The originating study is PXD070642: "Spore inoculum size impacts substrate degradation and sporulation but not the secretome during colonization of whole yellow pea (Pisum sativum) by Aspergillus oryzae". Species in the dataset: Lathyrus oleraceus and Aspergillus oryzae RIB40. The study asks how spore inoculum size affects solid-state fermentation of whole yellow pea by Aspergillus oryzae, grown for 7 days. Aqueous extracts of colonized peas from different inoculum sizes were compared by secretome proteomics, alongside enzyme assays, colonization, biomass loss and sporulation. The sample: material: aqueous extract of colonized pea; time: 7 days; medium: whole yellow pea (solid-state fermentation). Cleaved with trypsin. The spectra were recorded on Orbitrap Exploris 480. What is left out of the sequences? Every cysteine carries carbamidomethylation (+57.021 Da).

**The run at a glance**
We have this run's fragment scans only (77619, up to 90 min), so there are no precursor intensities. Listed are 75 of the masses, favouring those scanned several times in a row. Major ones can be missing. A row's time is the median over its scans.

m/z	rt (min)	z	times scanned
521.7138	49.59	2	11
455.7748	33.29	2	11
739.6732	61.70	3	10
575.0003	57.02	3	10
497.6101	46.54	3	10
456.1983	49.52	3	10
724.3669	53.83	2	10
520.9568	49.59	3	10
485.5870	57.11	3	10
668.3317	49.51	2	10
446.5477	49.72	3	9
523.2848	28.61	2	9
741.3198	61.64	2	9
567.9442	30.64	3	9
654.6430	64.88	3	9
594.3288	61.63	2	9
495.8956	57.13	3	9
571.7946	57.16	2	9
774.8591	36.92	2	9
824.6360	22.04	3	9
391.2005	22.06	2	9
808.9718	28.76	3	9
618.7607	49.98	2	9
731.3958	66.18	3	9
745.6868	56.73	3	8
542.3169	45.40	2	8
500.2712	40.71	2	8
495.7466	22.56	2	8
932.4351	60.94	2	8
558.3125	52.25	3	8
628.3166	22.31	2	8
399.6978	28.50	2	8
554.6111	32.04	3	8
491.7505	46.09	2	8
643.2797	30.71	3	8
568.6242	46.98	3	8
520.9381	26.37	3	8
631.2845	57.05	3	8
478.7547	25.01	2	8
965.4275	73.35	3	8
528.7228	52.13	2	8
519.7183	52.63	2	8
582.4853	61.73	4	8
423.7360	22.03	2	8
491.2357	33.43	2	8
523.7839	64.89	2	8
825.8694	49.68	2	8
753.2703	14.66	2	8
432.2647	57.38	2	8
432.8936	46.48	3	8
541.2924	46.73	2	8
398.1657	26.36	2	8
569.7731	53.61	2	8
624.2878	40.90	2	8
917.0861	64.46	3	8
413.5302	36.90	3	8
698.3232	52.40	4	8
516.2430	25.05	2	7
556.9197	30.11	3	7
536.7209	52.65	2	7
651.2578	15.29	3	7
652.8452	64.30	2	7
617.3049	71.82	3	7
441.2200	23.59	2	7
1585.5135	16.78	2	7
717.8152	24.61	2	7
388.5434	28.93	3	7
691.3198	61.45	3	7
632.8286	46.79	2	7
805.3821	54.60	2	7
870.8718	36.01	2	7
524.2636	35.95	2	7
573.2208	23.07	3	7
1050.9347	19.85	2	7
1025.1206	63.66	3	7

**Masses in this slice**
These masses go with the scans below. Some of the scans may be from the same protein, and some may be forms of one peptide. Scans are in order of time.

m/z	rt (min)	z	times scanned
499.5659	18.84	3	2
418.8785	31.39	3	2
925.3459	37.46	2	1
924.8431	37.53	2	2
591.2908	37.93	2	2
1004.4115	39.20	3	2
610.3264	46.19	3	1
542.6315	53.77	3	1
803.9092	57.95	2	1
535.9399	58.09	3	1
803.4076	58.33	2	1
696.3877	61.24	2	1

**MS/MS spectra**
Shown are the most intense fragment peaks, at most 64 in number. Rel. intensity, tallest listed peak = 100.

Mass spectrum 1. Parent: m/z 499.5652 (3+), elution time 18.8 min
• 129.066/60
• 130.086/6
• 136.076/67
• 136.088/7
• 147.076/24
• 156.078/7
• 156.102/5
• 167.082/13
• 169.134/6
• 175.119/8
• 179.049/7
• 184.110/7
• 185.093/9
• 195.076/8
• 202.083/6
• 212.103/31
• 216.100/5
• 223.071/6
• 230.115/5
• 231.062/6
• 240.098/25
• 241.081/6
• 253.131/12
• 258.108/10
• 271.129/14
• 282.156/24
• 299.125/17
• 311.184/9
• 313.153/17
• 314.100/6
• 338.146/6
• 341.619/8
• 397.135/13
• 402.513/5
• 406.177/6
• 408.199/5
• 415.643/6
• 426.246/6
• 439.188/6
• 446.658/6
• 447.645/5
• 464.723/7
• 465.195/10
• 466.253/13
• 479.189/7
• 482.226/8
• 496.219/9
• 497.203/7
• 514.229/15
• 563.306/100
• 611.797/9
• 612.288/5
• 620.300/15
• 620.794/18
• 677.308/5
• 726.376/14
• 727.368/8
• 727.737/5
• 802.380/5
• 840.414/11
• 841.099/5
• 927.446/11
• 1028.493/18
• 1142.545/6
First choice: EQPNTSNYPGRPH
Assignment confidence: 99%
From: DNA, SC102 (AO090102000139, Q2UB25)
Matched peaks:
563.31: y(5)
136.08: Imm-Y
212.10: PN internal
240.10: b(2)-18
282.16: y(5)^2+
1028.49: y(9)
313.15: PNT internal
620.30: y(11)^2+
514.23: PNTSN internal
726.38: y(6)
466.25: y(4)
253.13: y(2)
927.45: y(8)
840.41: y(7)
258.11: b(2)
311.18: PGR internal
156.08: y(1)
184.11: PN-28 internal
202.08: SN internal
241.08: b(2)-17
1142.55: y(10)
216.10: NT internal
230.12: a(2)

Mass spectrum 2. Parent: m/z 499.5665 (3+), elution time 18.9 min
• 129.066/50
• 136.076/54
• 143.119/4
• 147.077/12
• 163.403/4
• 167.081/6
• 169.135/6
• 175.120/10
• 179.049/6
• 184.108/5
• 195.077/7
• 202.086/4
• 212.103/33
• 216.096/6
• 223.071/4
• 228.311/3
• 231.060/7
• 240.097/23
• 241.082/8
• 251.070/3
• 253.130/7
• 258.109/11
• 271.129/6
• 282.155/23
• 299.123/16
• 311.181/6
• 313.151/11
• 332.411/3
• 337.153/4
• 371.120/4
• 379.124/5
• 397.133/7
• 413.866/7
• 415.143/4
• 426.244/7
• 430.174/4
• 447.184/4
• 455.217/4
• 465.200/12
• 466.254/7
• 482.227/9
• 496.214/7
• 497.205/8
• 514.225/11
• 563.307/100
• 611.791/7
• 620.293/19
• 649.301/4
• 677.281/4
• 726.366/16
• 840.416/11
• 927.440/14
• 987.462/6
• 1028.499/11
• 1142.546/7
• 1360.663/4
The same precursor as scan 1 and at about the same time. Recurring here: that scan's y(5), y(5)^2+, y(6), y(7), y(8), y(9), y(10) and y(11)^2+.
First choice: EQPNTSNYPGRPH
Assignment confidence: 99%
From: DNA, SC102 (AO090102000139, Q2UB25)
Matched peaks:
563.31: y(5)
136.08: Imm-Y
212.10: PN internal
240.10: b(2)-18
282.16: y(5)^2+
620.29: y(11)^2+
726.37: y(6)
927.44: y(8)
313.15: PNT internal
258.11: b(2)
840.42: y(7)
1028.50: y(9)
514.23: PNTSN internal
241.08: b(2)-17
1142.55: y(10)
413.87: y(11)^3+
466.25: y(4)
611.79: y(11)-17^2+
253.13: y(2)
311.18: PGR internal
216.10: NT internal
184.11: PN-28 internal
337.15: b(3)-18
455.22: y(8)-18^2+

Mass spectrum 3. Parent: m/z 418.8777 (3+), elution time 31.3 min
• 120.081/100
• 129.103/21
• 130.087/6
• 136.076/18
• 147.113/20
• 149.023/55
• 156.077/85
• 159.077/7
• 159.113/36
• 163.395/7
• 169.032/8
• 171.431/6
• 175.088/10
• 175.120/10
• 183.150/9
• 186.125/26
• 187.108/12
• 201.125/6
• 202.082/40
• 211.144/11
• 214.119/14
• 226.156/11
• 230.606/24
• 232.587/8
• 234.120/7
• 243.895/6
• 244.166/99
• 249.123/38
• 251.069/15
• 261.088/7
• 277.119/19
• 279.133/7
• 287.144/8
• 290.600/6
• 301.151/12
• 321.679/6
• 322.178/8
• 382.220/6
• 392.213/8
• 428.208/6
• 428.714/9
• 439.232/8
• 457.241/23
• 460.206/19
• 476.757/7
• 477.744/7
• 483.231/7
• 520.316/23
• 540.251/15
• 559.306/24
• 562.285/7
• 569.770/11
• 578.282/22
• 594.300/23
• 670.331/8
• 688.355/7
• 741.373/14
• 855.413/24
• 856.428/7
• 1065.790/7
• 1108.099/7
First choice: VSNVNFHSTLH
Assignment confidence: 99%
From: DNA, SC102 (AO090102000139, Q2UB25)
Matched peaks:
120.08: Imm-F
156.08: y(1)
159.11: a(2)
855.41: y(7)
594.30: y(5)
457.24: y(4)
578.28: y(10)^2+
741.37: y(6)
187.11: b(2)
301.15: b(3)
569.77: y(10)-17^2+
439.23: y(4)-18
477.74: y(8)^2+
428.21: y(7)^2+

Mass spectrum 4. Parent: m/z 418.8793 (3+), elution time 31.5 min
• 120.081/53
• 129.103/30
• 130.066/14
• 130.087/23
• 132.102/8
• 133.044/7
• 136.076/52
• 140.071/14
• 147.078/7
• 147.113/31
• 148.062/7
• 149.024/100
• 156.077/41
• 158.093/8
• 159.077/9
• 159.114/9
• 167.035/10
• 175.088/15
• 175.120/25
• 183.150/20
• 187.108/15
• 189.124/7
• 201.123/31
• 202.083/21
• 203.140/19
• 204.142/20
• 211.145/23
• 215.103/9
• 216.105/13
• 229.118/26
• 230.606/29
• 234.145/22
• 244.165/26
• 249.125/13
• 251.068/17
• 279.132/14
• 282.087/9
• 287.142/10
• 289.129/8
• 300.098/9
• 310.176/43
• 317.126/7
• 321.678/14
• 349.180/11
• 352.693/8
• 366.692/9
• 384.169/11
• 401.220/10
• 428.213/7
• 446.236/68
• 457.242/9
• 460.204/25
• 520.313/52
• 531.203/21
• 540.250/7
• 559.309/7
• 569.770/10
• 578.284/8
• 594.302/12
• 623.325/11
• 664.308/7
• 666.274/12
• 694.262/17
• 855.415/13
The same precursor as scan 3 and at about the same time. The peaks in common include scan 3's b(2), y(1), y(4), y(5), y(7), y(7)^2+ and y(10)^2+.
First choice: VSNVNFHSTLH
Assignment confidence: 85%
Other contenders: other, probability 15%
From: DNA, SC102 (AO090102000139, Q2UB25)
Matched peaks:
120.08: Imm-F
156.08: y(1)
187.11: b(2)
855.42: y(7)
594.30: y(5)
569.77: y(10)-17^2+
457.24: y(4)
159.11: a(2)
578.28: y(10)^2+
428.21: y(7)^2+

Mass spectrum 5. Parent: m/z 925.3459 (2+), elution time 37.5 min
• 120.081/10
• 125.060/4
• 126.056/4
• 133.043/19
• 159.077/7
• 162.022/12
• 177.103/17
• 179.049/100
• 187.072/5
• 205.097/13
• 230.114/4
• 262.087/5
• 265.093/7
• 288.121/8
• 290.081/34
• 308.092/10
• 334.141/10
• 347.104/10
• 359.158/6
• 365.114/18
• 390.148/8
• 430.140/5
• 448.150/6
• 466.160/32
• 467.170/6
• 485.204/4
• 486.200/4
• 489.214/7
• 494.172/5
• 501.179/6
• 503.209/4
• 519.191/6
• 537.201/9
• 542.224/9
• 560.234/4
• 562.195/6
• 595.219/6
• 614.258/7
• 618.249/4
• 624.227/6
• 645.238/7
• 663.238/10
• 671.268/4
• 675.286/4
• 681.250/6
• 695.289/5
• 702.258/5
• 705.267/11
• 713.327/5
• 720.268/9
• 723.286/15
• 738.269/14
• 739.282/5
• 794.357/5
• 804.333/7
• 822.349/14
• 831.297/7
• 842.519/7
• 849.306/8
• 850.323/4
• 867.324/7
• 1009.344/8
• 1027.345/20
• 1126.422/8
First choice: GFECTGAVCEGGSATGEC via the M+1 peak
Assignment confidence: 99%
From: DNA, SC102 (AO090102000139, Q2UB25)
Matched peaks:
179.05: y(1)
290.08: y(2)-18
466.16: y(4)
1027.35: y(10)
133.04: Imm-C(cam)
365.11: y(3)
177.10: a(2)
723.29: b(7)
738.27: y(8)
822.35: b(8)
205.10: b(2)
705.27: b(7)-18
347.10: y(3)-18
663.24: y(7)-18
334.14: b(3)
308.09: y(2)
120.08: Imm-F
537.20: y(5)
720.27: y(8)-18
288.12: TGE internal
849.31: y(9)-18
1009.34: y(10)-18
1126.42: y(11)
390.15: CTGA internal
159.08: TG internal
867.32: y(9)
804.33: b(8)-18
448.15: y(4)-18
359.16: ATGE internal
681.25: y(7)
595.22: b(5)
624.23: y(6)
519.19: y(5)-18
494.17: b(4)
187.07: EG internal
695.29: a(7)
262.09: CT internal
794.36: a(8)
230.11: TGA internal

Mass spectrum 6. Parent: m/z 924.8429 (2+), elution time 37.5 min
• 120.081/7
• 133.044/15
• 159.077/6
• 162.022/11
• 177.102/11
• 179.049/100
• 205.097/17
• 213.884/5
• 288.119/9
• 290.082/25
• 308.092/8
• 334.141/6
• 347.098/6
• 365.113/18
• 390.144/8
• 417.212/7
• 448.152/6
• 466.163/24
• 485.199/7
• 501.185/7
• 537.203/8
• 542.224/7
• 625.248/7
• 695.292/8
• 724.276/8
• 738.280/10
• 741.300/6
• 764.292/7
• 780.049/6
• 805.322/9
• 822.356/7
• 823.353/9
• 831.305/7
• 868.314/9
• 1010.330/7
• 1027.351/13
First choice: GFECTGAVCEGGSATGEC
Assignment confidence: 99%
From: DNA, SC102 (AO090102000139, Q2UB25)
Matched peaks:
179.05: y(1)
290.08: y(2)-18
466.16: y(4)
365.11: y(3)
205.10: b(2)
133.04: Imm-C(cam)
1027.35: y(10)
177.10: a(2)
738.28: y(8)
288.12: TGE internal
308.09: y(2)
537.20: y(5)
390.14: CTGA internal
120.08: Imm-F
822.36: b(8)
159.08: TG internal
448.15: y(4)-18
347.10: y(3)-18
334.14: b(3)

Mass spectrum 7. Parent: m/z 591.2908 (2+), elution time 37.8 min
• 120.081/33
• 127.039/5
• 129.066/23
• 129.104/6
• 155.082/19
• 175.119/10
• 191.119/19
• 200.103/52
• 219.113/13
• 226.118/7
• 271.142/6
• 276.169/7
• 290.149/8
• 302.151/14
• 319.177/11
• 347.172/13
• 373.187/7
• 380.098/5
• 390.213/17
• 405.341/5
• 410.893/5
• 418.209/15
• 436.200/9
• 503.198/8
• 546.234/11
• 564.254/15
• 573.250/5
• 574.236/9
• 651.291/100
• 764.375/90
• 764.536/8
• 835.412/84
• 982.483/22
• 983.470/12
First choice: GAAFAISQCTR
Assignment confidence: 99%
From: DNA, SC102 (AO090102000139, Q2UB25)
Matched peaks:
651.29: y(5)
764.38: y(6)
835.41: y(7)
200.10: b(3)
120.08: Imm-F
129.07: b(2)
982.48: y(8)
191.12: AF-28 internal
390.21: a(5)
418.21: b(5)
564.25: y(4)
219.11: AF internal
347.17: b(4)
319.18: a(4)
175.12: y(1)
436.20: y(3)
290.15: AAF internal
276.17: y(2)

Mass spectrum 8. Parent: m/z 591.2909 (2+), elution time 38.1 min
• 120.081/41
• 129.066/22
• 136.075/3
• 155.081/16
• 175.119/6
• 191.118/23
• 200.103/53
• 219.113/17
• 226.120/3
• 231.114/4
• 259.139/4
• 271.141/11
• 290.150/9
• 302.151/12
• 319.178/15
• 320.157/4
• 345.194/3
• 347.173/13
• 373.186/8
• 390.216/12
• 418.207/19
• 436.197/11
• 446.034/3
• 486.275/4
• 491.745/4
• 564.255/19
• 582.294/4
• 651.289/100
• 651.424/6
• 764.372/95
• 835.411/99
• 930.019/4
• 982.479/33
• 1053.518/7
The same precursor as scan 7 and at about the same time. The peaks in common include that scan's b(5), y(1), y(3), y(4), y(5), y(6), y(7) and y(8).
First choice: GAAFAISQCTR
Assignment confidence: 99%
From: DNA, SC102 (AO090102000139, Q2UB25)
Matched peaks:
651.29: y(5)
835.41: y(7)
764.37: y(6)
200.10: b(3)
120.08: Imm-F
982.48: y(8)
191.12: AF-28 internal
129.07: b(2)
564.26: y(4)
418.21: b(5)
219.11: AF internal
319.18: a(4)
347.17: b(4)
390.22: a(5)
436.20: y(3)
290.15: AAF internal
1053.52: y(9)
175.12: y(1)
259.14: y(2)-17
491.75: y(8)^2+

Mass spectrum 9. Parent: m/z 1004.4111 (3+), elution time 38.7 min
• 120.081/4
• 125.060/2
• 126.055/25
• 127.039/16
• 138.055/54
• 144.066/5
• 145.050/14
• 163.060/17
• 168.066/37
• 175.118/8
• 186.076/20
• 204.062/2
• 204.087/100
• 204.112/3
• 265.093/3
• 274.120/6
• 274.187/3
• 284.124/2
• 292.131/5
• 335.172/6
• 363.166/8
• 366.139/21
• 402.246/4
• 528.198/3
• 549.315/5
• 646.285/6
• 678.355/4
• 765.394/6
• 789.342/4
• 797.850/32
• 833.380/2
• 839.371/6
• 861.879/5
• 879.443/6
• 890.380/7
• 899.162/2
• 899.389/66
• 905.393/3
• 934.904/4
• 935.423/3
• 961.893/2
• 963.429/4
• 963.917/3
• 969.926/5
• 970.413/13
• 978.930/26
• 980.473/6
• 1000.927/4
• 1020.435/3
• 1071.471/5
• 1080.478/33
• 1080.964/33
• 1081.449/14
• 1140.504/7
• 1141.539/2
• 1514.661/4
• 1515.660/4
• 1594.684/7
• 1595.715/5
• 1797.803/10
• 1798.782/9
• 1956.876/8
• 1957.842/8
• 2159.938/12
First choice: FSGAPGEGN[+1054.3700]CTNSEFQVR
Assignment confidence: 90%
From: DNA, SC102 (AO090102000139, Q2UB25)
Matched peaks:
204.09: HexNAc oxonium
138.06: HexNAc fragment oxonium
168.07: HexNAc-2H2O oxonium
1080.48: Y1^2+
797.85: y(14)^2+
978.93: Y0^2+
366.14: HexHexNAc oxonium
186.08: HexNAc-H2O oxonium
2159.94: Y1
363.17: b(4)
1956.88: Y0
175.12: y(1)
1594.68: y(14)
1140.50: y(9)
879.44: y(7)
646.29: b(7)
980.47: y(8)
274.12: b(3)-18
765.39: y(6)
335.17: a(4)
292.13: b(3)
144.07: HexNAc fragment oxonium
549.32: y(4)
861.88: y(16)^2+
789.34: y(14)-17^2+
120.08: Imm-F
678.36: y(5)
402.25: y(3)
528.20: Hex2HexNAc oxonium
274.19: y(2)
905.39: y(17)^2+
284.12: PGE internal
833.38: y(15)^2+

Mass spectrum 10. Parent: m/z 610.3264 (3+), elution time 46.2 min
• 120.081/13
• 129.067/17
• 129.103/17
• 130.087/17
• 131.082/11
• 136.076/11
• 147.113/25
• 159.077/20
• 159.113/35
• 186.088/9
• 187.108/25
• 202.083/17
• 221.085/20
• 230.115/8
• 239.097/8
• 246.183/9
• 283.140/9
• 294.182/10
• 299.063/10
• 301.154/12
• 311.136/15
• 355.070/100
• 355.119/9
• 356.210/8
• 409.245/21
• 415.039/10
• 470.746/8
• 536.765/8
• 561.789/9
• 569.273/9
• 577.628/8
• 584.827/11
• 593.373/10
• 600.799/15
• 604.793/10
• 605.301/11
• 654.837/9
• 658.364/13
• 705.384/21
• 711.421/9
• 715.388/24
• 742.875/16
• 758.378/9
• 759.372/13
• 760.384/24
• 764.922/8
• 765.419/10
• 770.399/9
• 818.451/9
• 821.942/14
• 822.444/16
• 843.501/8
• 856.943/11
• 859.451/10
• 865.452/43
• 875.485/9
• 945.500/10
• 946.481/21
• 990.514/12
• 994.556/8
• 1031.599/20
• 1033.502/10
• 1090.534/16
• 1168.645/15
Against scan 4, this peptide measures about 574.34 Da heavier. The peaks in common include that scan's b(2). Shifted by that mass, divided by the ion's charge: that scan's y(4) to 1031.60 (y(9) here), y(5) to 1168.65 (y(10) here), y(7)^2+ to 715.39 (y(12)^2+ here), y(10)^2+ to 865.45 (y(15)^2+ here).
First choice: VSNVNFHSTLHAIYVK
Assignment confidence: 99%
From: DNA, SC102 (AO090102000139, Q2UB25)
Matched peaks:
865.45: y(15)^2+
159.11: a(2)
147.11: y(1)
187.11: b(2)
715.39: y(12)^2+
409.25: y(3)
1031.60: y(9)
129.10: y(1)-18
130.09: y(1)-17
822.44: y(14)^2+ iso1
1168.65: y(10)
821.94: y(14)^2+
120.08: Imm-F
658.36: y(11)^2+
301.15: b(3)
856.94: y(15)-17^2+
584.83: y(10)^2+
136.08: Imm-Y
765.42: y(13)^2+ iso1
593.37: y(5)
283.14: b(3)-18
246.18: y(2)
843.50: y(7)
764.92: y(13)^2+

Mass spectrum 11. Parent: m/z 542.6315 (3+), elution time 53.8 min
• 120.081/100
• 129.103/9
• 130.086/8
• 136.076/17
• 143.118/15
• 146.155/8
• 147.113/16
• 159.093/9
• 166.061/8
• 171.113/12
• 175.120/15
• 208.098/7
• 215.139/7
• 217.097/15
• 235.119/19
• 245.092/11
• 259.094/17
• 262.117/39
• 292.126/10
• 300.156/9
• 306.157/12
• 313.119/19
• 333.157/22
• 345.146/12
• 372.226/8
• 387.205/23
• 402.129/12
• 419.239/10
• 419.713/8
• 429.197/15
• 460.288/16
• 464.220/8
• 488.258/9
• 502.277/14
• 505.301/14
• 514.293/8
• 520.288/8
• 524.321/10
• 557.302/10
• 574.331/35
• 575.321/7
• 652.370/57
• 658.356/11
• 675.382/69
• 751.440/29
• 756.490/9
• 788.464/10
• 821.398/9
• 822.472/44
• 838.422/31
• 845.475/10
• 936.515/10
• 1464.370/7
First choice: PHAITFNGLTNSVVR
Assignment confidence: 99%
From: DNA, SC102 (AO090102000139, Q2UB25)
Matched peaks:
120.08: Imm-F
675.38: y(6)
262.12: FN internal
574.33: y(5)
838.42: b(8)
235.12: b(2)
460.29: y(4)
175.12: y(1)
143.12: GL-28 internal
502.28: b(5)-18
171.11: GL internal
306.16: b(3)
658.36: y(6)-17
557.30: y(5)-17
419.24: b(4)
788.46: y(7)
821.40: b(8)-17
419.71: b(8)^2+
520.29: b(5)
215.14: IT internal

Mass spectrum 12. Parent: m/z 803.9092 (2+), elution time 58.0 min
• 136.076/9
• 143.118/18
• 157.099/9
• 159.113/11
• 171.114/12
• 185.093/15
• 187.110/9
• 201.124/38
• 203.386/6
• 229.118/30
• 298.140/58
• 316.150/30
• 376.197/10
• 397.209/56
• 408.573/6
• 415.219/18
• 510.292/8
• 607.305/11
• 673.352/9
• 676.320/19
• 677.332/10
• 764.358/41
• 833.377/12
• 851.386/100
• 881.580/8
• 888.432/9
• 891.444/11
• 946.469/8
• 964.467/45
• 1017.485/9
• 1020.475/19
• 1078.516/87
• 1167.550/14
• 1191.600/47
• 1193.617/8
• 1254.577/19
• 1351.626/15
First choice: DISVLNLSGTTESNR via the M+1 peak
Assignment confidence: 99%
From: DNA, SC102 (AO090102000139, Q2UB25)
Matched peaks:
851.39: y(8)
1078.52: y(10)
298.14: b(3)-18
397.21: b(4)-18
1191.60: y(11)
964.47: y(9)
764.36: y(7)
201.12: a(2)
316.15: b(3)
229.12: b(2)
415.22: b(4)
833.38: y(8)-18
159.11: SV-28 internal
376.20: y(3)
187.11: SV internal
946.47: y(9)-18
510.29: b(5)-18

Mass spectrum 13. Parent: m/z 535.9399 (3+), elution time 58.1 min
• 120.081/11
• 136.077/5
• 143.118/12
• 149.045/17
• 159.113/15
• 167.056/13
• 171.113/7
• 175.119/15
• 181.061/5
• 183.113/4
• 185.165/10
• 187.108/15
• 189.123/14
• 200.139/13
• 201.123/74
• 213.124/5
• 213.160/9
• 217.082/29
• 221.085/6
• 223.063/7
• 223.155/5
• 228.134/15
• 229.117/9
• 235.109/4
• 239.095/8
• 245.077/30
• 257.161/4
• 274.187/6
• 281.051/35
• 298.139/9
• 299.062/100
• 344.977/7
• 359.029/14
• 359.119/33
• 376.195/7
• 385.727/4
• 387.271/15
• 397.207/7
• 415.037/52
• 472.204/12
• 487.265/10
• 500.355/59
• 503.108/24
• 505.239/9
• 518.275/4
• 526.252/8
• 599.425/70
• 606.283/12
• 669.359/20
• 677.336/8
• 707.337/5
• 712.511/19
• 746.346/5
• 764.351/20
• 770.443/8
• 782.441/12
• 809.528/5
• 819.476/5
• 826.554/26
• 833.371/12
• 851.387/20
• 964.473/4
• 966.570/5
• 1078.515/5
First choice: DISVLNLSGTTESNR
Assignment confidence: 99%
From: DNA, SC102 (AO090102000139, Q2UB25)
Matched peaks:
201.12: a(2)
851.39: y(8)
764.35: y(7)
175.12: y(1)
606.28: y(5)
833.37: y(8)-18
229.12: b(2)
505.24: y(4)
298.14: b(3)-18
376.20: y(3)
397.21: b(4)-18
707.34: y(6)
746.35: y(7)-18
1078.52: y(10)
964.47: y(9)

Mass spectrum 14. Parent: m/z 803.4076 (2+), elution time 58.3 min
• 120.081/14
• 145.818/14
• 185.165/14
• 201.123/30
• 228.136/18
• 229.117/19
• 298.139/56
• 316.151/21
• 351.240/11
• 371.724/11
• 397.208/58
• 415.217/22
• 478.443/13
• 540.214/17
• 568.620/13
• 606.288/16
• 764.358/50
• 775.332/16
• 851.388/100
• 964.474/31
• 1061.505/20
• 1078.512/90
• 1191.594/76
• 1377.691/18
Same neutral mass as scan 13, in a different charge state and at about the same time. Recurring here: that scan's b(2), y(5), y(7), y(8), y(9) and y(10).
First choice: DISVLNLSGTTESNR
Assignment confidence: 99%
From: DNA, SC102 (AO090102000139, Q2UB25)
Matched peaks:
851.39: y(8)
1078.51: y(10)
1191.59: y(11)
397.21: b(4)-18
298.14: b(3)-18
764.36: y(7)
964.47: y(9)
201.12: a(2)
415.22: b(4)
316.15: b(3)
1061.51: y(10)-17
229.12: b(2)
1377.69: y(13)
228.14: LN internal
606.29: y(5)

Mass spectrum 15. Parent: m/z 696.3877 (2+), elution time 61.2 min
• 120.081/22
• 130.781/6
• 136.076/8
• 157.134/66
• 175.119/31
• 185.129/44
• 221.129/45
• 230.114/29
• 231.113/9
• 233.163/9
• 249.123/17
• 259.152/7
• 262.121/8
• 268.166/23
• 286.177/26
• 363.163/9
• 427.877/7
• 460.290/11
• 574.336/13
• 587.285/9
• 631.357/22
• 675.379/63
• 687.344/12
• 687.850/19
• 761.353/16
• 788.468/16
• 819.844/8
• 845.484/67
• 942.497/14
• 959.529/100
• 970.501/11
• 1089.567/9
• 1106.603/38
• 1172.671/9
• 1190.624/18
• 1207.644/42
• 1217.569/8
Relative to scan 11, the neutral mass is about 234.11 Da lighter. Shared peaks include scan 11's y(1), y(4), y(5), y(6) and y(7). Moved by the same mass: that scan's b(4) to 185.13 (b(2) here), b(5) to 286.18 (b(3) here).
First choice: AITFNGLTNSVVR
Assignment confidence: 99%
From: DNA, SC102 (AO090102000139, Q2UB25)
Matched peaks:
959.53: y(9)
845.48: y(8)
157.13: a(2)
675.38: y(6)
221.13: TF-28 internal
185.13: b(2)
1207.64: y(11)
1106.60: y(10)
175.12: y(1)
286.18: b(3)
268.17: b(3)-18
120.08: Imm-F
1190.62: y(11)-17
249.12: TF internal
788.47: y(7)
942.50: y(9)-17
574.34: y(5)
460.29: y(4)
587.29: b(6)-17
231.11: TF-18 internal
1089.57: y(10)-17
262.12: FN internal

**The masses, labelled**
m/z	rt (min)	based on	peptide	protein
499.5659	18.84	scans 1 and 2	EQPNTSNYPGRPH	DNA, SC102 (Q2UB25)
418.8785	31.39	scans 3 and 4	VSNVNFHSTLH	DNA, SC102 (Q2UB25)
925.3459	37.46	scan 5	GFECTGAVCEGGSATGEC via the M+1 peak	DNA, SC102 (Q2UB25)
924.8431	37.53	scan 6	GFECTGAVCEGGSATGEC	DNA, SC102 (Q2UB25)
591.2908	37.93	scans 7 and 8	GAAFAISQCTR	DNA, SC102 (Q2UB25)
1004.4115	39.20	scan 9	FSGAPGEGN[+1054.3700]CTNSEFQVR	DNA, SC102 (Q2UB25)
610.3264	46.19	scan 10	VSNVNFHSTLHAIYVK	DNA, SC102 (Q2UB25)
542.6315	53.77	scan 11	PHAITFNGLTNSVVR	DNA, SC102 (Q2UB25)
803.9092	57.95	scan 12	DISVLNLSGTTESNR via the M+1 peak	DNA, SC102 (Q2UB25)
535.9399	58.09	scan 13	DISVLNLSGTTESNR	DNA, SC102 (Q2UB25)
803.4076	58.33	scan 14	DISVLNLSGTTESNR	DNA, SC102 (Q2UB25)
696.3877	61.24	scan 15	AITFNGLTNSVVR	DNA, SC102 (Q2UB25)

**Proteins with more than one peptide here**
- Scans 1, 2, 3, 4, 5, 6, 7, 8, 9, 10, 11, 12, 13, 14 and 15: 9 peptides of DNA, SC102 (AO090102000139, Q2UB25). These scans cover residues 136-161, 260-275, 311-354 and 397-414 of its 414 residues.